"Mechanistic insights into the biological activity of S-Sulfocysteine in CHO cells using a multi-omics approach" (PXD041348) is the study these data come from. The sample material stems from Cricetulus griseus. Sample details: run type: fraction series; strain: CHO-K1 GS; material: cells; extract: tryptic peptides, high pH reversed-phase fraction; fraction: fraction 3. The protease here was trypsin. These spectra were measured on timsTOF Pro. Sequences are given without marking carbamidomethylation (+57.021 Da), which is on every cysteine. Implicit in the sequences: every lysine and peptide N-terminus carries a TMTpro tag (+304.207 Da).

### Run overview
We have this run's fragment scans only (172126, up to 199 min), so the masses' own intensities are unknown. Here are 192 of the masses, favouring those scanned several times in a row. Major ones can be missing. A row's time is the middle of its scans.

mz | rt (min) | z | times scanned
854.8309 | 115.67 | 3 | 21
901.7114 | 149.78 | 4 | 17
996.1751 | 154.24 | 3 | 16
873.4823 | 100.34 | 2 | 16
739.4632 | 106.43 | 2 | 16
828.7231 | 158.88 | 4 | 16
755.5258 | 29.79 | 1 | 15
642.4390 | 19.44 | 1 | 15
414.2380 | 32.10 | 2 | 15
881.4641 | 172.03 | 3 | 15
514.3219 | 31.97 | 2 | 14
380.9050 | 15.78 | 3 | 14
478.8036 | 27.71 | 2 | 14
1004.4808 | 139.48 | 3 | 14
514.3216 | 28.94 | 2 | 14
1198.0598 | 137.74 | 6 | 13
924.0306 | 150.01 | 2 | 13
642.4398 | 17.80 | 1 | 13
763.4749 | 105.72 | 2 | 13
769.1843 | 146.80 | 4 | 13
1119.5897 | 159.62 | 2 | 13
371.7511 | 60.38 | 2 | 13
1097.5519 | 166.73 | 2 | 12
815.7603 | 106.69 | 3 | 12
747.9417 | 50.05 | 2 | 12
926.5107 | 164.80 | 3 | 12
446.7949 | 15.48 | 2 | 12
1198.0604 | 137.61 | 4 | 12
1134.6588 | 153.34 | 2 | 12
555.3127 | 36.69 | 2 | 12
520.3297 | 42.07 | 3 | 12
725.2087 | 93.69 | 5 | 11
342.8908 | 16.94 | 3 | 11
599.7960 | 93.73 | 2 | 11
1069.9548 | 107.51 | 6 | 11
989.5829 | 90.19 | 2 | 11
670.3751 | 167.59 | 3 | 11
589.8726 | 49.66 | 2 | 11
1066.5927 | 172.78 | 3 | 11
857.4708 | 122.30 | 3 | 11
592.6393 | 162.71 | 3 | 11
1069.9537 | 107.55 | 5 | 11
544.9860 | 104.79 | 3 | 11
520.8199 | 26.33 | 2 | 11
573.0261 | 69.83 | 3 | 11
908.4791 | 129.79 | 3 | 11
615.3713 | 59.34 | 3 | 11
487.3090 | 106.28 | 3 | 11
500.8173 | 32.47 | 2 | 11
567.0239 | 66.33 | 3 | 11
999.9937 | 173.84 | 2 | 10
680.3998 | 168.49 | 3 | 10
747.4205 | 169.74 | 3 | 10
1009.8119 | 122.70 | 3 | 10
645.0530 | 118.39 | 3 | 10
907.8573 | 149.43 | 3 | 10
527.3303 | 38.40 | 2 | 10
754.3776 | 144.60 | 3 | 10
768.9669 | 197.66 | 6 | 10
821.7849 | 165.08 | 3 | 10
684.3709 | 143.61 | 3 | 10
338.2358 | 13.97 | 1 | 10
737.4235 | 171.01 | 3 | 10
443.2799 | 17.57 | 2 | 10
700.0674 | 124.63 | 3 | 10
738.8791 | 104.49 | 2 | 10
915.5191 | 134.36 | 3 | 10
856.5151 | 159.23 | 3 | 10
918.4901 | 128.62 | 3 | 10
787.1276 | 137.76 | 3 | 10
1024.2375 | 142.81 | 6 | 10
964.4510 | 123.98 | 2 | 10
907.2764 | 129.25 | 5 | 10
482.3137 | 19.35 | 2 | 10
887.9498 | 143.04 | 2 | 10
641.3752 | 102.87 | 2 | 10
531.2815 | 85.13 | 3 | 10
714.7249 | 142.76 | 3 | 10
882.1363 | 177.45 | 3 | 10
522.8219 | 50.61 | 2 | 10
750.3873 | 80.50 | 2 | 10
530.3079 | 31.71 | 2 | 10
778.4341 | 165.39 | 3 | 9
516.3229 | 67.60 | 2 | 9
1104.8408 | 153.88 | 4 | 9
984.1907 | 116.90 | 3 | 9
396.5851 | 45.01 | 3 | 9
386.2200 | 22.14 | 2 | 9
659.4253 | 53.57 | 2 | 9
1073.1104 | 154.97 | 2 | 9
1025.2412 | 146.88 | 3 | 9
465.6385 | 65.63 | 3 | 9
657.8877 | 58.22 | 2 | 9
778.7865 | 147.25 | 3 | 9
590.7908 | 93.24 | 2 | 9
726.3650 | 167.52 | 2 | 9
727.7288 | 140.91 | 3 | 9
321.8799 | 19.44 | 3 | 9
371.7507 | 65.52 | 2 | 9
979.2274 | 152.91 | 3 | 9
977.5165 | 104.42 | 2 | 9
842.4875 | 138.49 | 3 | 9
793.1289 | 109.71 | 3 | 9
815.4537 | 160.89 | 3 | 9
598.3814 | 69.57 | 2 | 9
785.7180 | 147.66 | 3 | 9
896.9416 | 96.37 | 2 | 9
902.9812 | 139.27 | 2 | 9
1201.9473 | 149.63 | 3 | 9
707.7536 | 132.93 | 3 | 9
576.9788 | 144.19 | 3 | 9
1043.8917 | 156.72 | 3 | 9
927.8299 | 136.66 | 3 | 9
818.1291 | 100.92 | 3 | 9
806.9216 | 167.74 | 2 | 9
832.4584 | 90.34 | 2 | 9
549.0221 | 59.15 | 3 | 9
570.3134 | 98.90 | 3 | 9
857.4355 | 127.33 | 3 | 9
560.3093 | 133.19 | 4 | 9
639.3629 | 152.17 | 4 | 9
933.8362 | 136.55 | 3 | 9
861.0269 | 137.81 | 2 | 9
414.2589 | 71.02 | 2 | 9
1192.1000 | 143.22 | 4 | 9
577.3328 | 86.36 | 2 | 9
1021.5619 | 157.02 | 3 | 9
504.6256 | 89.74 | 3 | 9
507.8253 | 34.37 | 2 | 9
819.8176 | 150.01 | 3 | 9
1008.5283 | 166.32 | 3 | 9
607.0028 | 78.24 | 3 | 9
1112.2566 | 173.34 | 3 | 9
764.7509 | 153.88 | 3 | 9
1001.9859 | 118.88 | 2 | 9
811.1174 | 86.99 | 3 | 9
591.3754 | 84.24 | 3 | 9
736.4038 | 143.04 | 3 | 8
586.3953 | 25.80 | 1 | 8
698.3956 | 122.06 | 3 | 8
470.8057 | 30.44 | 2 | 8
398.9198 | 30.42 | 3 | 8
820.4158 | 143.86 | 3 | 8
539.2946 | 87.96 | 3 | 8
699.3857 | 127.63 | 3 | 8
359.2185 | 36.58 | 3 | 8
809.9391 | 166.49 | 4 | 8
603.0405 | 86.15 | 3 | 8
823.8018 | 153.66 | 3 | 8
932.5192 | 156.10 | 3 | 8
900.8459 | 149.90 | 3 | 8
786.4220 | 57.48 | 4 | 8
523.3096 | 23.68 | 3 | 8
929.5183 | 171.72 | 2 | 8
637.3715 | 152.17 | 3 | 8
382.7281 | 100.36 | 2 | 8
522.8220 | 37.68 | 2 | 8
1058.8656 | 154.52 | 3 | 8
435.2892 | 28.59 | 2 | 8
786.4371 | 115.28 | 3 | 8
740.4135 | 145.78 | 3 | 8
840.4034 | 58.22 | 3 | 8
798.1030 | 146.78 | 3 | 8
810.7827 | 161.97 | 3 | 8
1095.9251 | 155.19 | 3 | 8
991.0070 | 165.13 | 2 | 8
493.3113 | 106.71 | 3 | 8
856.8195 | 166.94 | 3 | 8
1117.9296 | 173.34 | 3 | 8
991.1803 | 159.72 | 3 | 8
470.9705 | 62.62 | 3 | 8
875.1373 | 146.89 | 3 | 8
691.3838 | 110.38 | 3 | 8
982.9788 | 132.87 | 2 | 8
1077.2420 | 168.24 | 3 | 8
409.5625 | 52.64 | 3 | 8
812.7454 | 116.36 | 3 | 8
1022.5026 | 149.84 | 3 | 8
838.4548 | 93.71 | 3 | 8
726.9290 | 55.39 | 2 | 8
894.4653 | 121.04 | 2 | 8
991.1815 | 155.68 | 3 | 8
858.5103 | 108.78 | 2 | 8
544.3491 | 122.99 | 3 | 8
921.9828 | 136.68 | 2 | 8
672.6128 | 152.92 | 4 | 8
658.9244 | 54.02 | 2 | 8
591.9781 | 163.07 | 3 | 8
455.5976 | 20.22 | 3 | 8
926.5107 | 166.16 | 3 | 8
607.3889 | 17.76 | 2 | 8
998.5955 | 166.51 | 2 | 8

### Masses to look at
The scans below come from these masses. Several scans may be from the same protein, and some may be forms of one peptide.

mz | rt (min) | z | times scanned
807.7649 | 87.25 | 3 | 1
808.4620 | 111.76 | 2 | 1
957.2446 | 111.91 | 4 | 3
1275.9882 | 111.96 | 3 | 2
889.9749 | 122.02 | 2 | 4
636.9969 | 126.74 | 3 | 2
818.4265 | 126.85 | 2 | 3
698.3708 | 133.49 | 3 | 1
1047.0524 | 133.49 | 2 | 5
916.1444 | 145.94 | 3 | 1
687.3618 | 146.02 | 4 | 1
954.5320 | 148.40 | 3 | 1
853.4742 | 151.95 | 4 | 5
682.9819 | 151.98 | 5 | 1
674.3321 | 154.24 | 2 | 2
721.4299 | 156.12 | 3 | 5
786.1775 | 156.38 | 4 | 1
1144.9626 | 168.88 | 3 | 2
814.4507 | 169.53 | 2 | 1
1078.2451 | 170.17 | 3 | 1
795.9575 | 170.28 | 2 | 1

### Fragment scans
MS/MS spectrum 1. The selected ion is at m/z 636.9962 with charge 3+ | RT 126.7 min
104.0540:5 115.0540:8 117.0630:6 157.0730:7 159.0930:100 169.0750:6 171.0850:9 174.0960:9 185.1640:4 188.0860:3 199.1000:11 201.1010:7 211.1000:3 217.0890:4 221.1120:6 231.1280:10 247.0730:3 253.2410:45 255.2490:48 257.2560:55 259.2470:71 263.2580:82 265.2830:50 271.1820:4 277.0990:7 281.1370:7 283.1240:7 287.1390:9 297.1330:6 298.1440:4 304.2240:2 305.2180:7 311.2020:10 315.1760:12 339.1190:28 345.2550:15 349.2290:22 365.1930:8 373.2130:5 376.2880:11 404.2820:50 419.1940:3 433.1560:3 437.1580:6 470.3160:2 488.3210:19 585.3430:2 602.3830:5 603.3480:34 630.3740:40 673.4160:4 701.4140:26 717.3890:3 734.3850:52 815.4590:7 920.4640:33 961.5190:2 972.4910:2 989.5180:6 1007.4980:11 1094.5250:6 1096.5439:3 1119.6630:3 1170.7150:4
Interpretation: VPEANSSWMDTVIR
Reliability: 99%
Runners-up: none
Source protein: Acetyltransferase component of pyruvate dehydrogenase complex (Dlat, G3H2H5)
Fragment matches: Imm-M (104.0540), Imm-W (159.0930), a1 (376.2880), b1 (404.2820), int WMD (433.1560), y4 (488.3210), y5-H2O (585.3430), a3 (602.3830), y5 (603.3480), b3 (630.3740), a4 (673.4160), b4 (701.4140), y6 (734.3850), b5 (815.4590), y7 (920.4640), a7 (961.5190), b7-NH3 (972.4910), b7 (989.5180), y8 (1007.4980), y9 (1094.5250)

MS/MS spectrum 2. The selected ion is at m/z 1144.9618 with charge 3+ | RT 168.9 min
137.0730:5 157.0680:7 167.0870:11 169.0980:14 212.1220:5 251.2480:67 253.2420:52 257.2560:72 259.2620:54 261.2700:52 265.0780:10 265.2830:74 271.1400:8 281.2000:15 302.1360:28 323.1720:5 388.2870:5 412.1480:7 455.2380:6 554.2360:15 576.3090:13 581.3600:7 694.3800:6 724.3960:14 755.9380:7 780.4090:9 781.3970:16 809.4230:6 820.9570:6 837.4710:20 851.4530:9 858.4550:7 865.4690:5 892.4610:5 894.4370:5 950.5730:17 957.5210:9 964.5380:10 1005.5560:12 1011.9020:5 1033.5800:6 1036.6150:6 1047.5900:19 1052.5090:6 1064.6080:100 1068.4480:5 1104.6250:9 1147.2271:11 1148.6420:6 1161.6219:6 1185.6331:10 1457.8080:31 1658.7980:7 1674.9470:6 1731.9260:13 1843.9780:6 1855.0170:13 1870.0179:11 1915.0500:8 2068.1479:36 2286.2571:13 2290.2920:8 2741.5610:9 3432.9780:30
Interpretation: NFSAIINPPQACILAIGASEDKLVPAD
Reliability: 90%
Runners-up: none
Source protein: Acetyltransferase component of pyruvate dehydrogenase complex (Dlat, G3H2H5)
Fragment matches: y3 (302.1360), int PPQ (323.1720), int PPQAC (554.2360), y11-H2O^2 (694.3800), b4 (724.3960), b5 (837.4710), b6 (950.5730), a7 (1036.6150), b7-NH3 (1047.5900), b7 (1064.6080), b11 (1457.8080), b15 (1915.0500), b17-NH3 (2068.1479)

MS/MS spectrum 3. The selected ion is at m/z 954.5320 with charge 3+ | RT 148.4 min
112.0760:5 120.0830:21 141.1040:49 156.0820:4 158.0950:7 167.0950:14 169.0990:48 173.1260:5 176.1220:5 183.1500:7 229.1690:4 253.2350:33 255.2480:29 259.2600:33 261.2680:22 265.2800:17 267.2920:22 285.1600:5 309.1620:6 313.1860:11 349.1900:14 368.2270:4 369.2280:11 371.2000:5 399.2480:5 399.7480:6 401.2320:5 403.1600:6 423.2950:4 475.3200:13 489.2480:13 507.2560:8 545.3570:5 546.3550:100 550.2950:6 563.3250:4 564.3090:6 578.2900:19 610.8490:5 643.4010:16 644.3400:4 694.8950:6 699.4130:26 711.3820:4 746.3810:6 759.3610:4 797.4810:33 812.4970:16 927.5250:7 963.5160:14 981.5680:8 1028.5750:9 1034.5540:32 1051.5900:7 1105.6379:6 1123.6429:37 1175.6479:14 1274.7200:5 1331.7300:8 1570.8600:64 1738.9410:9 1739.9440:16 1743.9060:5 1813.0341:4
Interpretation: AVAPPGPSAAPAPAAGVFTDIPISNIR
Reliability: 99%
Runners-up: none
Source protein: Acetyltransferase component of pyruvate dehydrogenase complex (Dlat, G3H2H5)
Fragment matches: Imm-F (120.0830), y1-NH3 (158.0950), int AP (169.0990), b2 (475.3200), int PPGPSA (507.2560), b3 (546.3550), y6 (699.4130), b6 (797.4810), y7 (812.4970), y8 (927.5250), b8 (981.5680), y9 (1028.5750), b10-H2O (1105.6379), b10 (1123.6429), y10 (1175.6479), y11 (1274.7200), y12 (1331.7300), y15 (1570.8600), y17 (1738.9410), y17 13C (1739.9440)

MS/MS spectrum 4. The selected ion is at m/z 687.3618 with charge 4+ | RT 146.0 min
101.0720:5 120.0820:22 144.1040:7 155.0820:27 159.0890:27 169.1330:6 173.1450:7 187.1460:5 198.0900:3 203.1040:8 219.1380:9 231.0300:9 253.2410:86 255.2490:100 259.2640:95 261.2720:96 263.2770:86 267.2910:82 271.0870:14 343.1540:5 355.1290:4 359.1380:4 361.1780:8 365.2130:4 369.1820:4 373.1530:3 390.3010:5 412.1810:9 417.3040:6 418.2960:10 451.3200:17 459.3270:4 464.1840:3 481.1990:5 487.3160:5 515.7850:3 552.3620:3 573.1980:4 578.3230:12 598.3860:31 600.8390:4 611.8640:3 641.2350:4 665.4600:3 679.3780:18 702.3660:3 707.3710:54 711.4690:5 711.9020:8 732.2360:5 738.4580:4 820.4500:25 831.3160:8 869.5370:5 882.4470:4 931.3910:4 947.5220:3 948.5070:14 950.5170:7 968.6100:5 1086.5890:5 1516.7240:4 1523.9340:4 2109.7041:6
Interpretation: LCELQPGEQCCVVGTLFK
Reliability: 99%
Runners-up: none
Source protein: DNA polymerase delta subunit 2 (Pold2, A0A9J7EZU6)
Fragment matches: Imm-F (120.0820), a1 (390.3010), int QPGE (412.1810), b1 (418.2960), y1 (451.3200), b2 (578.3230), y2 (598.3860), a3 (679.3780), b3 (707.3710), y3 (711.4690), int PGEQCC (732.2360), b4 (820.4500), y5 (869.5370), b5 (948.5070), y6 (968.6100)

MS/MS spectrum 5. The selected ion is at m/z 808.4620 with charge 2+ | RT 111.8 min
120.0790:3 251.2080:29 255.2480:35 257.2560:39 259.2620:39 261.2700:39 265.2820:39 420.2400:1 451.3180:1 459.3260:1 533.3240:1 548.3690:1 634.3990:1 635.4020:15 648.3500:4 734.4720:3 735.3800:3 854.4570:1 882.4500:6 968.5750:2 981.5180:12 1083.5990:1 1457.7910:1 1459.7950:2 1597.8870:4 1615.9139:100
Interpretation: DIDSFVPSK
Reliability: 90%
Runners-up: none
Source protein: Acetyltransferase component of pyruvate dehydrogenase complex (Dlat, G3H2H5)
Fragment matches: Imm-F (120.0790), b1 (420.2400), y1 (451.3180), b2 (533.3240), y3 (635.4020), b3 (648.3500), y4 (734.4720), b4 (735.3800), a5 (854.4570), b5 (882.4500), y6 (968.5750), b6 (981.5180), y7 (1083.5990), prec (1615.9139)

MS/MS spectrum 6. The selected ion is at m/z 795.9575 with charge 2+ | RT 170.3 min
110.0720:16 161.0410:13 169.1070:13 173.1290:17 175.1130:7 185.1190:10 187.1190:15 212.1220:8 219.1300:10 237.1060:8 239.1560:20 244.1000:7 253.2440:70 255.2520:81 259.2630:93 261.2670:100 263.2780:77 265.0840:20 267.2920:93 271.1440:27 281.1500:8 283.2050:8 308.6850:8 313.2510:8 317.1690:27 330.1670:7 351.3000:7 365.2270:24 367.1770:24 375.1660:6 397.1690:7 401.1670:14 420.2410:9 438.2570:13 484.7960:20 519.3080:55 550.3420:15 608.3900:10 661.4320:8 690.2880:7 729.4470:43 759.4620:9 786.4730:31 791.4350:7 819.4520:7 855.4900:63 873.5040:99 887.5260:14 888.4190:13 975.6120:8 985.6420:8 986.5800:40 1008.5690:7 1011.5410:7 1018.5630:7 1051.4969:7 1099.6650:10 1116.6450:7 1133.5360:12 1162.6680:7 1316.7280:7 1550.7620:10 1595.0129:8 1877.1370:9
Interpretation: DVPIGSIICITV
Reliability: 99%
Runners-up: none
Source protein: Acetyltransferase component of pyruvate dehydrogenase complex (Dlat, G3H2H5)
Fragment matches: y2 (219.1300), int CIT (375.1660), b1 (420.2410), b2 (519.3080), b4 (729.4470), b5 (786.4730), b6-H2O (855.4900), b6 (873.5040), b7 (986.5800), b8 (1099.6650)

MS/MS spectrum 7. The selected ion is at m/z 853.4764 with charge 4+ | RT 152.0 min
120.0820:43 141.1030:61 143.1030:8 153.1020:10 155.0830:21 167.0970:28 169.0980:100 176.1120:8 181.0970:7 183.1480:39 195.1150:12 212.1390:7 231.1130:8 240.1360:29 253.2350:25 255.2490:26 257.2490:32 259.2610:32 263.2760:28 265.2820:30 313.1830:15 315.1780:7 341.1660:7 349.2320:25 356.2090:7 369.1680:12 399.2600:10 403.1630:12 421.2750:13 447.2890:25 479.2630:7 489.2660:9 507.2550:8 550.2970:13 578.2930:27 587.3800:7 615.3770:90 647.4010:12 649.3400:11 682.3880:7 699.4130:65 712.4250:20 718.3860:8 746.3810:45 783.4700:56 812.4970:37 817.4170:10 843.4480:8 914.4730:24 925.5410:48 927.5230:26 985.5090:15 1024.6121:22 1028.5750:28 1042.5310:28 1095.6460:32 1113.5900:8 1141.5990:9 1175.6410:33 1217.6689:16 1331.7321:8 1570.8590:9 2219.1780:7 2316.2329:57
Relative to scan 3, the neutral mass is about 549.30 Da heavier. Shared peaks include that scan's y6, y7, y8, y9, y10, y12 and y15. Shifted by that mass: that scan's b2 to 1024.6121 (b9 here), b3 to 1095.6460 (b10 here).
Interpretation: AAPAPAAAVAPPGPSAAPAPAAGVFTDIPISNIR
Reliability: 90%
Runners-up: none
Source protein: Acetyltransferase component of pyruvate dehydrogenase complex (Dlat, G3H2H5)
Fragment matches: Imm-F (120.0820), int AP-CO (141.1030), int PG (155.0830), int AP (169.0980), int APA (240.1360), b2 (447.2890), int PAPAAA (479.2630), int PPGPSA (507.2550), a4 (587.3800), b4 (615.3770), y6-NH3 (682.3880), y6 (699.4130), b5 (712.4250), b6 (783.4700), y7 (812.4970), b8 (925.5410), y8 (927.5230), b9 (1024.6121), y9 (1028.5750), b10 (1095.6460), y10 (1175.6410), y12 (1331.7321), y15 (1570.8590), y23 (2219.1780), y24 (2316.2329)

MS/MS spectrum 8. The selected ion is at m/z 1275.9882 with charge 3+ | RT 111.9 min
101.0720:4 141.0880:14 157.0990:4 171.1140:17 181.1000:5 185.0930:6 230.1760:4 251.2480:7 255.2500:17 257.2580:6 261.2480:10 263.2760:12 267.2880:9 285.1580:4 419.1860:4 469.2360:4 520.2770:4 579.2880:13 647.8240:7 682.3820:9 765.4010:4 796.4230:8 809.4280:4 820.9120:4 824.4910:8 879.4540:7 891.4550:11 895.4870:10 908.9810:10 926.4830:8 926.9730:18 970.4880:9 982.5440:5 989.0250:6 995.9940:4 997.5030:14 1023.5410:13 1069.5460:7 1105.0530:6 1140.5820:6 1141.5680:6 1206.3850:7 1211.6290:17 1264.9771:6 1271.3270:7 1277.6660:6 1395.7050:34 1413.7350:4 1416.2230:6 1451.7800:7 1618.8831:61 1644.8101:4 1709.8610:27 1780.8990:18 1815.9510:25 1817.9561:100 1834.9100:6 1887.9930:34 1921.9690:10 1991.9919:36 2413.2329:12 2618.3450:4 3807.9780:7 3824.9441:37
Interpretation: NYTLDSAAATTPQAAASAPTPAPAASAASAAACAK
Reliability: 90%
Runners-up: none
Source protein: Acetyltransferase component of pyruvate dehydrogenase complex (Dlat, G3H2H5)
Fragment matches: Imm-Q (101.0720), y3 (682.3820), y6 (895.4870), y17^2 (908.9810), y7 (982.5440), y20^2 (1023.5410), b7 (1069.5460), b8 (1140.5820), b9 (1211.6290), b11-H2O (1395.7050), b11 (1413.7350), y15 (1618.8831), b14 (1709.8610), b15 (1780.8990), b16-NH3 (1834.9100), y18 (1887.9930), b17-NH3 (1921.9690), b18-H2O (1991.9919), y24 (2413.2329)

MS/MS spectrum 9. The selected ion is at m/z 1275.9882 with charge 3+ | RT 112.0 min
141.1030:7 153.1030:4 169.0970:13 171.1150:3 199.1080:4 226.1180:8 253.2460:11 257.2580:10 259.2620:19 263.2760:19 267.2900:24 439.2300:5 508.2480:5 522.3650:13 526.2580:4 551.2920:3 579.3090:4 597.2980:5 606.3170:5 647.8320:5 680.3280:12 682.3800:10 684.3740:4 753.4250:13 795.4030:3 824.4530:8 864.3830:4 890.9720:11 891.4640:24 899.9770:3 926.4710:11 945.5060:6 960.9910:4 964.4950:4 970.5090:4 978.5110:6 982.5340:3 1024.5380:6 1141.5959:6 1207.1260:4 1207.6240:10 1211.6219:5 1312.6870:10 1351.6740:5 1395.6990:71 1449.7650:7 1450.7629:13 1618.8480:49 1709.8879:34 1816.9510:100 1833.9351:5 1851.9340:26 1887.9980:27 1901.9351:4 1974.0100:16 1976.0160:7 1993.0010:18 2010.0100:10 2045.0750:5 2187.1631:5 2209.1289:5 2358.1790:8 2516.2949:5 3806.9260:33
The same precursor as scan 8 and at about the same time. Shared peaks include that scan's b9, b14, y3, y7, y15 and y18.
Interpretation: NYTLDSAAATTPQAAASAPTPAPAASAASAAACAK
Reliability: 90%
Runners-up: none
Source protein: Acetyltransferase component of pyruvate dehydrogenase complex (Dlat, G3H2H5)
Fragment matches: int AP-CO (141.1030), int AP (169.0970), int TP (199.1080), int PQ (226.1180), int PQAAA (439.2300), y2 (522.3650), int PQAAAS (526.2580), y10^2 (606.3170), y3 (682.3800), y4 (753.4250), y5 (824.4530), y17-H2O^2 (899.9770), y7 (982.5340), y24^2 (1207.1260), y24^2 13C (1207.6240), b9 (1211.6219), b10 (1312.6870), b11-H2O (1395.6990), y13 (1450.7629), y15 (1618.8480), b14 (1709.8879), y17 (1816.9510), b16-H2O (1833.9351), b16 (1851.9340), y18 (1887.9980), b18-NH3 (1993.0010), b18 (2010.0100), b22-H2O (2358.1790)

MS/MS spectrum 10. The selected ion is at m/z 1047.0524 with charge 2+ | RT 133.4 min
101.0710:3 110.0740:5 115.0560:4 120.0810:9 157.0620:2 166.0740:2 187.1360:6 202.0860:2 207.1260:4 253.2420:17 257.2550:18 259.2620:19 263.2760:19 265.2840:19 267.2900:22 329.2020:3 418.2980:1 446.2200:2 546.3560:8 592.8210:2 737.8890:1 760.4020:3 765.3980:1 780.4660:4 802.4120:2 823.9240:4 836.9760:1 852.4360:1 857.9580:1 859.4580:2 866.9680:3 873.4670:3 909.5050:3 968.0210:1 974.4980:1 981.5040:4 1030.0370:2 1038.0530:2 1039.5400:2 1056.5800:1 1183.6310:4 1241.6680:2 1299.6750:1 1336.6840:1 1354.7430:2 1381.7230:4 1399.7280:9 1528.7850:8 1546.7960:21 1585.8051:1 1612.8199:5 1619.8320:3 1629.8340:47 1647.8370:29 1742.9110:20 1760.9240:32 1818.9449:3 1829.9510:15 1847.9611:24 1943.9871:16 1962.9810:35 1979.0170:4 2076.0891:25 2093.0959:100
Interpretation: LQPHEFQGGTFTISNL
Reliability: 99%
Runners-up: none
Source protein: Acetyltransferase component of pyruvate dehydrogenase complex (Dlat, G3H2H5)
Fragment matches: Imm-Q (101.0710), Imm-F (120.0810), b1 (418.2980), b2 (546.3560), b4 (780.4660), y8 (852.4360), b5 (909.5050), b15^2 (981.5040), prec-H2O^2 (1038.0530), b6-NH3 (1039.5400), b6 (1056.5800), b8 (1241.6680), b10-H2O (1381.7230), b10 (1399.7280), b11-H2O (1528.7850), b11 (1546.7960), b12-H2O (1629.8340), b12 (1647.8370), b13-H2O (1742.9110), b13 (1760.9240), b14-H2O (1829.9510), b14 (1847.9611), b15-H2O (1943.9871), prec (2093.0959)

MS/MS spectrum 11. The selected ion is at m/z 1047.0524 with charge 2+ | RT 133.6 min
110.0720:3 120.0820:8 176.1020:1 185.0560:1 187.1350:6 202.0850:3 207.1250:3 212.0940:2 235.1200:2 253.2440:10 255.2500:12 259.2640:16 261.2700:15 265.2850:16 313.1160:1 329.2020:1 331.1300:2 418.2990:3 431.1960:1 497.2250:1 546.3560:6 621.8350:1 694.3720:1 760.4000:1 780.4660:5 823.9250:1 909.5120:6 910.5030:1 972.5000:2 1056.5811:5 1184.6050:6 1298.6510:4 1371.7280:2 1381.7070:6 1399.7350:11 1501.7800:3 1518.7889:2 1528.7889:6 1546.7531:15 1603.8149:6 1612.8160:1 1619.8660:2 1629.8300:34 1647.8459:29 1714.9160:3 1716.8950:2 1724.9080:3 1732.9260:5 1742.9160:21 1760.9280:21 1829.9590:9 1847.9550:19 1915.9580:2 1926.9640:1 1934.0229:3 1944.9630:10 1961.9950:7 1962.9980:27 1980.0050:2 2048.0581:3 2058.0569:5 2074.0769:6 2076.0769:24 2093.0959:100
The same precursor as scan 10 and at about the same time. Recurring here: that scan's b2, b4, b5, b6, b10, b12, b13 and b14.
Interpretation: LQPHEFQGGTFTISNL
Reliability: 99%
Runners-up: none
Source protein: Acetyltransferase component of pyruvate dehydrogenase complex (Dlat, G3H2H5)
Fragment matches: Imm-H (110.0720), Imm-F (120.0820), int PH-CO (207.1250), int PH (235.1200), b1 (418.2990), b2 (546.3560), y6 (694.3720), b4 (780.4660), b5 (909.5120), b15-H2O^2 (972.5000), b6 (1056.5811), y11 (1184.6050), a10 (1371.7280), b10-H2O (1381.7070), b10 (1399.7350), b11-H2O (1528.7889), b12-H2O (1629.8300), b12 (1647.8459), a13 (1732.9260), b13-H2O (1742.9160), b13 (1760.9280), b14-H2O (1829.9590), b14 (1847.9550), b15-NH3 (1944.9630), b15 (1961.9950), prec (2093.0959)

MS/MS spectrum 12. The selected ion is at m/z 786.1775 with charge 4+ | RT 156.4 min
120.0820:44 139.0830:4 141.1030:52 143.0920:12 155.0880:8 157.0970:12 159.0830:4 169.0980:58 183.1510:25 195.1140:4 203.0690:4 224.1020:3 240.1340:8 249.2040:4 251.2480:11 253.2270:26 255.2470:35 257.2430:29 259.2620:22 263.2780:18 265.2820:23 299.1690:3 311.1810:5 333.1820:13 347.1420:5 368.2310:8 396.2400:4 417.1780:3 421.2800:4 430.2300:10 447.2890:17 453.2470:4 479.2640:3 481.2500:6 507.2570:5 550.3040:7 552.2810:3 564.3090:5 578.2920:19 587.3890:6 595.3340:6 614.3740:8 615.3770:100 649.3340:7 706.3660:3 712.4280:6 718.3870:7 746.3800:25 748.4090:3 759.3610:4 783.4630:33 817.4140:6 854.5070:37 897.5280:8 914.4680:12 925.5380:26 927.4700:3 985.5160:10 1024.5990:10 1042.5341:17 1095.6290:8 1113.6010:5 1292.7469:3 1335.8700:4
Relative to scan 7, this peptide measures about 269.20 Da lighter. The peaks in common include that scan's b2, b4, b5, b6, b8, b9 and b10.
Interpretation: AAPAPAAAVAPPGPSAAPAPAAGVFTDIPISN
Reliability: 90%
Runners-up: none
Source protein: Acetyltransferase component of pyruvate dehydrogenase complex (Dlat, G3H2H5)
Fragment matches: Imm-F (120.0820), y2-NH3 (203.0690), int APA (240.1340), int AAGV (299.1690), y3 (333.1820), y4 (430.2300), b2 (447.2890), int PPGPSA (507.2570), b4 (615.3770), b5 (712.4280), b6 (783.4630), b7 (854.5070), b8 (925.5380), b9 (1024.5990), b10 (1095.6290)

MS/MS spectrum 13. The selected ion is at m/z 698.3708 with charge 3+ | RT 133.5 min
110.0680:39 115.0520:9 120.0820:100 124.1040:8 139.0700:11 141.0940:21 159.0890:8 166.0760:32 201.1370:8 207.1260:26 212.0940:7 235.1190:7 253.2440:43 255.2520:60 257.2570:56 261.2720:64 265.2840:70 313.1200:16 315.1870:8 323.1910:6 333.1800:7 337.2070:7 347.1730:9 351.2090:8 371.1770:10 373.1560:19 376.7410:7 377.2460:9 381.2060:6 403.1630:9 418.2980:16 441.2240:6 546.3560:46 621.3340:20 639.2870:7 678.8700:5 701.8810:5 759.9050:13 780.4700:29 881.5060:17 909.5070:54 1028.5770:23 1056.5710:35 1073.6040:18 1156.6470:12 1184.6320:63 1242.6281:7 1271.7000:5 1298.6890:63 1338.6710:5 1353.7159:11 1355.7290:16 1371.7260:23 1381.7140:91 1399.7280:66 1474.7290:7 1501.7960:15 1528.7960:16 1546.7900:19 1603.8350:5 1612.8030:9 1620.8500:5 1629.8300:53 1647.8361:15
The same neutral mass as scan 10, in a different charge state and at about the same time. Recurring here: scan 10's b1, b2, b4, b5, b6, b10, b11 and b12.
Interpretation: LQPHEFQGGTFTISNL
Reliability: 99%
Runners-up: none
Source protein: Acetyltransferase component of pyruvate dehydrogenase complex (Dlat, G3H2H5)
Fragment matches: Imm-F (120.0820), int PH (235.1190), y3 (333.1800), b1 (418.2980), b2 (546.3560), b8^2 (621.3340), int PHEFQ (639.2870), b4 (780.4700), b5 (909.5070), a6 (1028.5770), b6 (1056.5710), a7 (1156.6470), b7 (1184.6320), b9 (1298.6890), a10 (1371.7260), b10-H2O (1381.7140), b10 (1399.7280), b11-H2O (1528.7960), b11 (1546.7900), b12-H2O (1629.8300), b12 (1647.8361)

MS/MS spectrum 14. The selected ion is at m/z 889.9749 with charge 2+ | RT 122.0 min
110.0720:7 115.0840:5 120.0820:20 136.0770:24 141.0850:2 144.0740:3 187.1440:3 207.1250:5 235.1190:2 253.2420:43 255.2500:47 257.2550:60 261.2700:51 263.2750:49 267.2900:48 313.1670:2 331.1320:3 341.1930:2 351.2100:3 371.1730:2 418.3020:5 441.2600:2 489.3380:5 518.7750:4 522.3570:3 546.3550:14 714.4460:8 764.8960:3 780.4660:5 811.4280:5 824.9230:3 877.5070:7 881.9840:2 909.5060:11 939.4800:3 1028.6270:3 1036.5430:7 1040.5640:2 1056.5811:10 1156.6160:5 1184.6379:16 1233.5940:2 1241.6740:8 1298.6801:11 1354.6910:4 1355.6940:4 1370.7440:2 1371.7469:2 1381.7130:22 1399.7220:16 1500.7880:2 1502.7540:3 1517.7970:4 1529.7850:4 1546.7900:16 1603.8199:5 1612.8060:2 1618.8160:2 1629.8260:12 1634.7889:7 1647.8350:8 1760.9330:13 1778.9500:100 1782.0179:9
Compared with scan 10, this peptide measures about 314.15 Da lighter. Recurring here: scan 10's b2, b4, b5, b6, b8, b10, b11 and b12.
Interpretation: LQPHEFQGGTFTI
Reliability: 99%
Runners-up: none
Source protein: Acetyltransferase component of pyruvate dehydrogenase complex (Dlat, G3H2H5)
Fragment matches: Imm-H (110.0720), Imm-F (120.0820), b1 (418.3020), b2 (546.3550), b11-H2O^2 (764.8960), b4 (780.4660), b5 (909.5060), b6 (1056.5811), b7 (1184.6379), y11 (1233.5940), b8 (1241.6740), b9 (1298.6801), b10-H2O (1381.7130), b10 (1399.7220), b11-NH3 (1529.7850), b11 (1546.7900), b12-H2O (1629.8260), b12 (1647.8350)

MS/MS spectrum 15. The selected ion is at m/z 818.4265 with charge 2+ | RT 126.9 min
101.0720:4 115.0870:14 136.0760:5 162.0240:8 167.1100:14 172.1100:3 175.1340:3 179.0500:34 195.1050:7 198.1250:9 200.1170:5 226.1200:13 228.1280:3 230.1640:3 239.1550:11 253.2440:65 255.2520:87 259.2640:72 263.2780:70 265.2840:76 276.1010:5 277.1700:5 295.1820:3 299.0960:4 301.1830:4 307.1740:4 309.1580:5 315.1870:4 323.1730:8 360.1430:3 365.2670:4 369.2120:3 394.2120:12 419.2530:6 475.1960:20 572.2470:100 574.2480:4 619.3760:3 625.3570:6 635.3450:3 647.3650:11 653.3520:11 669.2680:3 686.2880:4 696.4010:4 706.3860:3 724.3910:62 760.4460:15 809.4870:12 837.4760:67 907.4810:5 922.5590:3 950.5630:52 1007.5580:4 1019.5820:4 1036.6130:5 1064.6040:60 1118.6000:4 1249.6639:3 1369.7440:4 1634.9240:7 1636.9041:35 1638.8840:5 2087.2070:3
Against scan 2, this peptide measures about 1797.03 Da lighter. Recurring here: that scan's b4, b5, b6 and b7.
Interpretation: NFSAIINPPQAC
Reliability: 99%
Runners-up: none
Source protein: Acetyltransferase component of pyruvate dehydrogenase complex (Dlat, G3H2H5)
Fragment matches: Imm-Q (101.0720), y1 (179.0500), b1 (419.2530), y4 (475.1960), y5 (572.2470), a3 (625.3570), b3-H2O (635.3450), b3 (653.3520), y6-NH3 (669.2680), y6 (686.2880), a4 (696.4010), b4-H2O (706.3860), b4 (724.3910), b5 (837.4760), a6 (922.5590), b6 (950.5630), a7 (1036.6130), b7 (1064.6040), b10-NH3 (1369.7440)

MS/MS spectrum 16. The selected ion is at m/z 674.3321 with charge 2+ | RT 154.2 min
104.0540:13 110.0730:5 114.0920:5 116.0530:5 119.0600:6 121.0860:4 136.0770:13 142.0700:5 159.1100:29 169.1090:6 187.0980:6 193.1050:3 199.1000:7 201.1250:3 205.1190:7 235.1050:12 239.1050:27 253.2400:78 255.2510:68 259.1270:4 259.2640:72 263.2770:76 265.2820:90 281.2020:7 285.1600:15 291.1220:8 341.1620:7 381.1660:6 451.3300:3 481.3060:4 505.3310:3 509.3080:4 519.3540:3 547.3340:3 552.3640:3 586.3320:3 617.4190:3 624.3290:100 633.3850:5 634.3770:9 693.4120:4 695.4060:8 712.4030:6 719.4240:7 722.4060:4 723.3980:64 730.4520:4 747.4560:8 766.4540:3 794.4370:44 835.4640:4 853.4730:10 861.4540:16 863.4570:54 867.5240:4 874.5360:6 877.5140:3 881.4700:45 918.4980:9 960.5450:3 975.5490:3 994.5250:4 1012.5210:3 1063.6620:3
Interpretation: GFDVASMMSV
Reliability: 99%
Runners-up: none
Source protein: Acetyltransferase component of pyruvate dehydrogenase complex (Dlat, G3H2H5)
Fragment matches: Imm-M (104.0540), y2 (205.1190), a2 (481.3060), b2 (509.3080), b3 (624.3290), a4 (695.4060), b4 (723.3980), b5 (794.4370), a6 (853.4730), b6-H2O (863.4570), b6 (881.4700), b7 (1012.5210)

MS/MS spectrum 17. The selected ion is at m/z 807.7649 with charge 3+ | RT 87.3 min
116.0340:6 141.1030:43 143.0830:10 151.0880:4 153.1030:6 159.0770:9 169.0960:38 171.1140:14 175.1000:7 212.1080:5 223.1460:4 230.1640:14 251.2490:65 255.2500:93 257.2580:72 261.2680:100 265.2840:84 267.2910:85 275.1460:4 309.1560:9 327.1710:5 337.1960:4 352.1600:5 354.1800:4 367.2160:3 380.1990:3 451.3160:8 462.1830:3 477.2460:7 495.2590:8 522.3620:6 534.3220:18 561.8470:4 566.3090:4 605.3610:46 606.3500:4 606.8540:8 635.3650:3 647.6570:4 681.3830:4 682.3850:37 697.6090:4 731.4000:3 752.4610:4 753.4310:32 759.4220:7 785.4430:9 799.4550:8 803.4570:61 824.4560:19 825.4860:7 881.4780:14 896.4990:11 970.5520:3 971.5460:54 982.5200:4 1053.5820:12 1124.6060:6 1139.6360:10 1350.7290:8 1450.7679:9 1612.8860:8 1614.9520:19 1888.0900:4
Relative to scan 9, the neutral mass is about 1404.67 Da lighter. Recurring here: that scan's y2, y3, y4, y5, y7 and y13.
Interpretation: AASAPTPAPAASAASAAACAK
Reliability: 90%
Runners-up: none
Source protein: Acetyltransferase component of pyruvate dehydrogenase complex (Dlat, G3H2H5)
Fragment matches: y1 (451.3160), int PAPAAS (495.2590), y2 (522.3620), b3 (534.3220), b4 (605.3610), y3 (682.3850), y4 (753.4310), b6-H2O (785.4430), b6 (803.4570), y5 (824.4560), b8 (971.5460), y7 (982.5200), y8 (1053.5820), y9 (1124.6060), b10 (1139.6360), b13-H2O (1350.7290), y13 (1450.7679)

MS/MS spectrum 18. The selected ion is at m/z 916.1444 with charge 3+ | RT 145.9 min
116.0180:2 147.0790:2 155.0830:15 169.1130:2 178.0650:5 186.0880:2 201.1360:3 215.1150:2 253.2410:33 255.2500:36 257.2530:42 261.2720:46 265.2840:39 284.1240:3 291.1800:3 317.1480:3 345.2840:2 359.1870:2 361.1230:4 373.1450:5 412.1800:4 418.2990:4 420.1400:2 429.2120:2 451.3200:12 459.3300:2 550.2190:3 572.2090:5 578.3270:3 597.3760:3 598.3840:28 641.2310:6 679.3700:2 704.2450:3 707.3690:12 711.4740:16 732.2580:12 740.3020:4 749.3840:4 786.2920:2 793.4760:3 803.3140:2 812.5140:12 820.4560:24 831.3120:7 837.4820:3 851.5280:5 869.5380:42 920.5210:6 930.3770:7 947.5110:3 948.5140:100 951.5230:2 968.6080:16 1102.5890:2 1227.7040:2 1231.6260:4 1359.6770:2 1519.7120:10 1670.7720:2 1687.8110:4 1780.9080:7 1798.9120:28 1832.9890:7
Same neutral mass as scan 4, at another charge and at about the same time. The peaks in common include that scan's b3, b4, b5, y1, y2, y3, y5 and y6.
Interpretation: LCELQPGEQCCVVGTLFK
Reliability: 99%
Runners-up: none
Source protein: DNA polymerase delta subunit 2 (Pold2, A0A9J7EZU6)
Fragment matches: int PGE (284.1240), y2-NH3^2 (291.1800), int QPGE (412.1800), b1 (418.2990), y1 (451.3200), int PGEQC (572.2090), b2 (578.3270), y2 (598.3840), a3 (679.3700), b3 (707.3690), y3 (711.4740), y10-H2O^2 (749.3840), y4 (812.5140), b4 (820.4560), y5-H2O (851.5280), y5 (869.5380), a5 (920.5210), b5 (948.5140), y6 (968.6080), b7 (1102.5890), y8 (1227.7040), b8 (1231.6260), b9 (1359.6770), b10 (1519.7120), y13-H2O (1780.9080), y13 (1798.9120)

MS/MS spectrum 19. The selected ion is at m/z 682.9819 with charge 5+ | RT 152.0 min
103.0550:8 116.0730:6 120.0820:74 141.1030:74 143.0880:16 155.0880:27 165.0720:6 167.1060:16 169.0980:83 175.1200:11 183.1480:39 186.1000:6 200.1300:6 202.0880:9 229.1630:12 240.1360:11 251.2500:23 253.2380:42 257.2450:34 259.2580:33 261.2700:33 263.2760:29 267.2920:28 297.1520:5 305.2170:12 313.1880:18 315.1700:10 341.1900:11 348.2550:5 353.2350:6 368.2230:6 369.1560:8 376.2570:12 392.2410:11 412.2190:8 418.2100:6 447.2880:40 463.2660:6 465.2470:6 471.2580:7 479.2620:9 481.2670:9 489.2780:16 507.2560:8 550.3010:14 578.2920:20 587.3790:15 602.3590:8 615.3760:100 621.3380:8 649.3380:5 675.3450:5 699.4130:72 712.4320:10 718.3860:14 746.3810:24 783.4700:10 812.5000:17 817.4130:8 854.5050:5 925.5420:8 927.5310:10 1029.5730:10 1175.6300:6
Same neutral mass as scan 7, in a different charge state and at about the same time. Shared peaks include scan 7's b4, b5, b6, b8, y6, y7, y8 and y10.
Interpretation: AAPAPAAAVAPPGPSAAPAPAAGVFTDIPISNIR
Reliability: 90%
Runners-up: none
Source protein: Acetyltransferase component of pyruvate dehydrogenase complex (Dlat, G3H2H5)
Fragment matches: Imm-F (120.0820), y1 (175.1200), int APA (240.1360), cleaved tag (305.2170), int AAAV (313.1880), a1 (348.2550), b1 (376.2570), int PISN (412.2190), b2 (447.2880), int PAPAAG (465.2470), int PAPAAA (479.2620), y4 (489.2780), int PPGPSA (507.2560), a4 (587.3790), y5 (602.3590), b4 (615.3760), y6 (699.4130), b5 (712.4320), b6 (783.4700), y7 (812.5000), b7 (854.5050), b8 (925.5420), y8 (927.5310), y10 (1175.6300)

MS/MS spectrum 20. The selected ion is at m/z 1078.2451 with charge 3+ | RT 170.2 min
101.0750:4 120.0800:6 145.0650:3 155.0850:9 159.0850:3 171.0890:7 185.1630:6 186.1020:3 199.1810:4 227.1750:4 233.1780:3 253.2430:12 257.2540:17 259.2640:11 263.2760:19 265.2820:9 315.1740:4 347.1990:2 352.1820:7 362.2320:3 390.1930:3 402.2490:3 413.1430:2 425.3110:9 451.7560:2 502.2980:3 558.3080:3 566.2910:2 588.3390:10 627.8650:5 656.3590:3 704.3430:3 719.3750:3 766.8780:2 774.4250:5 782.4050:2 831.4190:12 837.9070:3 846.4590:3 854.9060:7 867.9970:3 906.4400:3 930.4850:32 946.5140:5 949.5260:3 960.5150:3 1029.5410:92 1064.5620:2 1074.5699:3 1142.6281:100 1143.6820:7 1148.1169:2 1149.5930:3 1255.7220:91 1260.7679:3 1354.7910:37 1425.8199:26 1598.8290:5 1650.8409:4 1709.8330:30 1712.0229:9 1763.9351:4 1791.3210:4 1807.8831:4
Interpretation: GPEDQVVLLVAVPDFSSTQTACLVNLR
Reliability: 99%
Runners-up: none
Source protein: DNA polymerase delta subunit 2 (Pold2, A0A9J7EZU6)
Fragment matches: Imm-F (120.0800), int LL-CO (199.1810), int LL (227.1750), b1 (362.2320), y3 (402.2490), int VVLL (425.3110), b3 (588.3390), y6 (774.4250), b5 (831.4190), y15^2 (854.9060), b6 (930.4850), y8 (946.5140), b7 (1029.5410), y9 (1074.5699), b8 (1142.6281), b9 (1255.7220), b10 (1354.7910), b11 (1425.8199), y16 (1807.8831)

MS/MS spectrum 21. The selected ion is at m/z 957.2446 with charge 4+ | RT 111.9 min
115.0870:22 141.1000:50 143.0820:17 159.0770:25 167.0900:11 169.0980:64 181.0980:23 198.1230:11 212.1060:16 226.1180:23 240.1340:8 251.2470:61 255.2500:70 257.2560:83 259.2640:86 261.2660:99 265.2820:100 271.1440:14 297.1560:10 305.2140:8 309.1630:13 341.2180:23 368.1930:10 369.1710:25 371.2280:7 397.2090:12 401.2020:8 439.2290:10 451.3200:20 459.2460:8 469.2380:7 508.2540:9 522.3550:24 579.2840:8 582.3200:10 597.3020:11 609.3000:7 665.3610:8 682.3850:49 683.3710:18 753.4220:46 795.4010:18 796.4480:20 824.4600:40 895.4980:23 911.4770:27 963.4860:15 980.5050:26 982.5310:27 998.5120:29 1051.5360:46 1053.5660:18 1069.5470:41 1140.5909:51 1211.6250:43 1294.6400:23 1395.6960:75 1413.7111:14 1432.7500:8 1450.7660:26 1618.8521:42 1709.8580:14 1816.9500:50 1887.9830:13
The same neutral mass as scan 8, at another charge and at about the same time. Recurring here: scan 8's b9, b11, b14, y3, y6, y7, y15 and y18.
Interpretation: NYTLDSAAATTPQAAASAPTPAPAASAASAAACAK
Reliability: 99%
Runners-up: none
Source protein: Acetyltransferase component of pyruvate dehydrogenase complex (Dlat, G3H2H5)
Fragment matches: int AA-CO (115.0870), int AA (143.0820), int SA (159.0770), int AP (169.0980), int PQ-CO (198.1230), int PQ (226.1180), int APA (240.1340), int PQA (297.1560), cleaved tag (305.2140), int PQAA (368.1930), int PQAAA (439.2290), y1 (451.3200), int PAASAA (469.2380), y2 (522.3550), b2 (582.3200), b3-H2O (665.3610), y3 (682.3850), b3 (683.3710), y4 (753.4220), b4 (796.4480), y5 (824.4600), y6 (895.4980), b5 (911.4770), b6-H2O (980.5050), y7 (982.5310), b6 (998.5120), b7-H2O (1051.5360), y8 (1053.5660), b7 (1069.5470), b8 (1140.5909), b9 (1211.6250), b10-H2O (1294.6400), b11-H2O (1395.6960), b11 (1413.7111), y13-H2O (1432.7500), y13 (1450.7660), y15 (1618.8521), b14 (1709.8580), y17 (1816.9500), y18 (1887.9830)

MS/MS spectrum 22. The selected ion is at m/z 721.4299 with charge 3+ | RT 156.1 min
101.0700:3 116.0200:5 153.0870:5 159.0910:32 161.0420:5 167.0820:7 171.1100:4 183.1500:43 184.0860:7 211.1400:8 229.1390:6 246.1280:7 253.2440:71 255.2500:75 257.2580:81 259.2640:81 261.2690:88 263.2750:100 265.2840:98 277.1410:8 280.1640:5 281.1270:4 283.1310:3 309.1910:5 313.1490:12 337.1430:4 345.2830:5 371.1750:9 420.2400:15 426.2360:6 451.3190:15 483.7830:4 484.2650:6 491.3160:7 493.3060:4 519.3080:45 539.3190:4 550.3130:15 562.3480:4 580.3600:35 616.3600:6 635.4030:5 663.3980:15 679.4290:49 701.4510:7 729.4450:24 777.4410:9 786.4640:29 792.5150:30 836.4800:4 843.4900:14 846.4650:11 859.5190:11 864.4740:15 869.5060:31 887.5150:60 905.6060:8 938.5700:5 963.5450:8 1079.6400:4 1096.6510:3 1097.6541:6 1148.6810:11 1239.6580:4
Interpretation: DVPLGTPLCIIVEK
Reliability: 99%
Runners-up: none
Source protein: Acetyltransferase component of pyruvate dehydrogenase complex (Dlat, G3H2H5)
Fragment matches: int PLC (371.1750), b1 (420.2400), y1 (451.3190), a2 (491.3160), b2 (519.3080), y2-H2O (562.3480), y2 (580.3600), b3 (616.3600), y3 (679.4290), a4 (701.4510), b4 (729.4450), b5 (786.4640), y4 (792.5150), a6 (859.5190), b6-H2O (869.5060), b6 (887.5150), y5 (905.6060), b8-H2O (1079.6400), b8 (1097.6541), b9-H2O (1239.6580)

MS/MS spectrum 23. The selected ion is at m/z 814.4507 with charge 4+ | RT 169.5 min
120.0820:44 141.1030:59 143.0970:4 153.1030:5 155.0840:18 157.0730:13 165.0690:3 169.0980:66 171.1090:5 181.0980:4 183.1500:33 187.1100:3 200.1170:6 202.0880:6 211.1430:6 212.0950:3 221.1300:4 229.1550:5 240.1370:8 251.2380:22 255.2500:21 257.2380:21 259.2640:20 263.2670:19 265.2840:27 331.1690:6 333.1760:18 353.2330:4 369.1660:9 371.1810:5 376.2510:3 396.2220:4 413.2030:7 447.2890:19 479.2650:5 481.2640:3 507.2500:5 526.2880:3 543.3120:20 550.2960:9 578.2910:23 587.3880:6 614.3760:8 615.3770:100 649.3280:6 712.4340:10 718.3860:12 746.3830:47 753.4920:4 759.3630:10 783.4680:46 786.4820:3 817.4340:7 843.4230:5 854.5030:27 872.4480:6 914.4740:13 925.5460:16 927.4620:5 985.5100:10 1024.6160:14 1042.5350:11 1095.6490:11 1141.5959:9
Compared with scan 12, the neutral mass is about 113.09 Da heavier. Shared peaks include that scan's b2, b4, b5, b6, b7, b8, b9 and b10. Moved by the same mass: that scan's y4 to 543.3120 (y5 here).
Interpretation: AAPAPAAAVAPPGPSAAPAPAAGVFTDIPISNI
Reliability: 90%
Runners-up: none
Source protein: Acetyltransferase component of pyruvate dehydrogenase complex (Dlat, G3H2H5)
Fragment matches: Imm-F (120.0820), y3 (333.1760), b1 (376.2510), int PAAGV (396.2220), b2 (447.2890), y5-NH3 (526.2880), y5 (543.3120), b4 (615.3770), b5 (712.4340), b6 (783.4680), b7 (854.5030), b8 (925.5460), b9 (1024.6160), b10 (1095.6490)

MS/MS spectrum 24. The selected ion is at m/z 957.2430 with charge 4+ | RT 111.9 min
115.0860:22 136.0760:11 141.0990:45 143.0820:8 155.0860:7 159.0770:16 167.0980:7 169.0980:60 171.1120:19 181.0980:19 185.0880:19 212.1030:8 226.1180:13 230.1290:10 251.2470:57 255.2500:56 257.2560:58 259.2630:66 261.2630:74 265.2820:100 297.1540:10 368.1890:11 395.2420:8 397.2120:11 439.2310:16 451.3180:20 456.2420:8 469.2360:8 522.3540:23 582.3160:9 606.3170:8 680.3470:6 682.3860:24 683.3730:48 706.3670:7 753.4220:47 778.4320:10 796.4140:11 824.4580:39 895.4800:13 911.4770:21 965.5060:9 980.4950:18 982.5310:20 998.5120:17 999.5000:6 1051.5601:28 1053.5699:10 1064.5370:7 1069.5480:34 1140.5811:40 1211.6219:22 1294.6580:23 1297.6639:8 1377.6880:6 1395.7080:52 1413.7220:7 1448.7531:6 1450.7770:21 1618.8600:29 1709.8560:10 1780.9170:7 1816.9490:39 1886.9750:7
Same neutral mass as scan 8, at another charge and at about the same time. Recurring here: scan 8's b8, b9, b11, b14, b15, y3, y7 and y15.
Interpretation: NYTLDSAAATTPQAAASAPTPAPAASAASAAACAK
Reliability: 99%
Runners-up: none
Source protein: Acetyltransferase component of pyruvate dehydrogenase complex (Dlat, G3H2H5)
Fragment matches: int AA-CO (115.0860), Imm-Y (136.0760), int AA (143.0820), int SA (159.0770), int AP (169.0980), int PQ (226.1180), int PQA (297.1540), int PQAA (368.1890), int PQAAA (439.2310), y1 (451.3180), int PAASAA (469.2360), y2 (522.3540), b2 (582.3160), y10^2 (606.3170), y3 (682.3860), b3 (683.3730), y4 (753.4220), b4-H2O (778.4320), y5 (824.4580), b5 (911.4770), y7-NH3 (965.5060), b6-H2O (980.4950), y7 (982.5310), b6 (998.5120), y8 (1053.5699), b7 (1069.5480), b8 (1140.5811), b9 (1211.6219), b10-H2O (1294.6580), b11-H2O (1395.7080), b11 (1413.7220), y13 (1450.7770), y15 (1618.8600), b14 (1709.8560), b15 (1780.9170), y17 (1816.9490)

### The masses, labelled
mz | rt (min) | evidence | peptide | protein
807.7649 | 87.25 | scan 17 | AASAPTPAPAASAASAAACAK | Dlat
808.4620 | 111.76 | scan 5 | DIDSFVPSK | Dlat
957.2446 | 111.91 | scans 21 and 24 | NYTLDSAAATTPQAAASAPTPAPAASAASAAACAK | Dlat
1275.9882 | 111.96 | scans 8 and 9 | NYTLDSAAATTPQAAASAPTPAPAASAASAAACAK | Dlat
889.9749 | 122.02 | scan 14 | LQPHEFQGGTFTI | Dlat
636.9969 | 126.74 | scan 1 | VPEANSSWMDTVIR | Dlat
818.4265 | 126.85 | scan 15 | NFSAIINPPQAC | Dlat
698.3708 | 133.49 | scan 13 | LQPHEFQGGTFTISNL | Dlat
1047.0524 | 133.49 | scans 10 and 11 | LQPHEFQGGTFTISNL | Dlat
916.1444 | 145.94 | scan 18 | LCELQPGEQCCVVGTLFK | Pold2
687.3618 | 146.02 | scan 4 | LCELQPGEQCCVVGTLFK | Pold2
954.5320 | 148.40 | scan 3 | AVAPPGPSAAPAPAAGVFTDIPISNIR | Dlat
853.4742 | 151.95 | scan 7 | AAPAPAAAVAPPGPSAAPAPAAGVFTDIPISNIR | Dlat
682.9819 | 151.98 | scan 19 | AAPAPAAAVAPPGPSAAPAPAAGVFTDIPISNIR | Dlat
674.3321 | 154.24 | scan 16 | GFDVASMMSV | Dlat
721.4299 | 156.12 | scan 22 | DVPLGTPLCIIVEK | Dlat
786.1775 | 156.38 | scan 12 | AAPAPAAAVAPPGPSAAPAPAAGVFTDIPISN | Dlat
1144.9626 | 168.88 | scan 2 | NFSAIINPPQACILAIGASEDKLVPAD | Dlat
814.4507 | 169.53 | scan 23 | AAPAPAAAVAPPGPSAAPAPAAGVFTDIPISNI | Dlat
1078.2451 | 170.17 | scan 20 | GPEDQVVLLVAVPDFSSTQTACLVNLR | Pold2
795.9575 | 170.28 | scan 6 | DVPIGSIICITV | Dlat

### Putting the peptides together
- Scans 1, 2, 3, 5, 6, 7, 8, 9, 10, 11, 12, 13, 14, 15, 16, 17, 19, 21, 22, 23 and 24: 15 peptides of Acetyltransferase component of pyruvate dehydrogenase complex (Dlat, G3H2H5). These scans cover residues 155-166, 177-211, 285-298, 386-428, 490-503, 552-567, 574-600 and 604-613 of its 646 residues.
- Scans 4, 18 and 20: 2 peptides of DNA polymerase delta subunit 2 (Pold2, A0A9J7EZU6). These scans cover residues 101-118 and 436-462 of its 488 residues.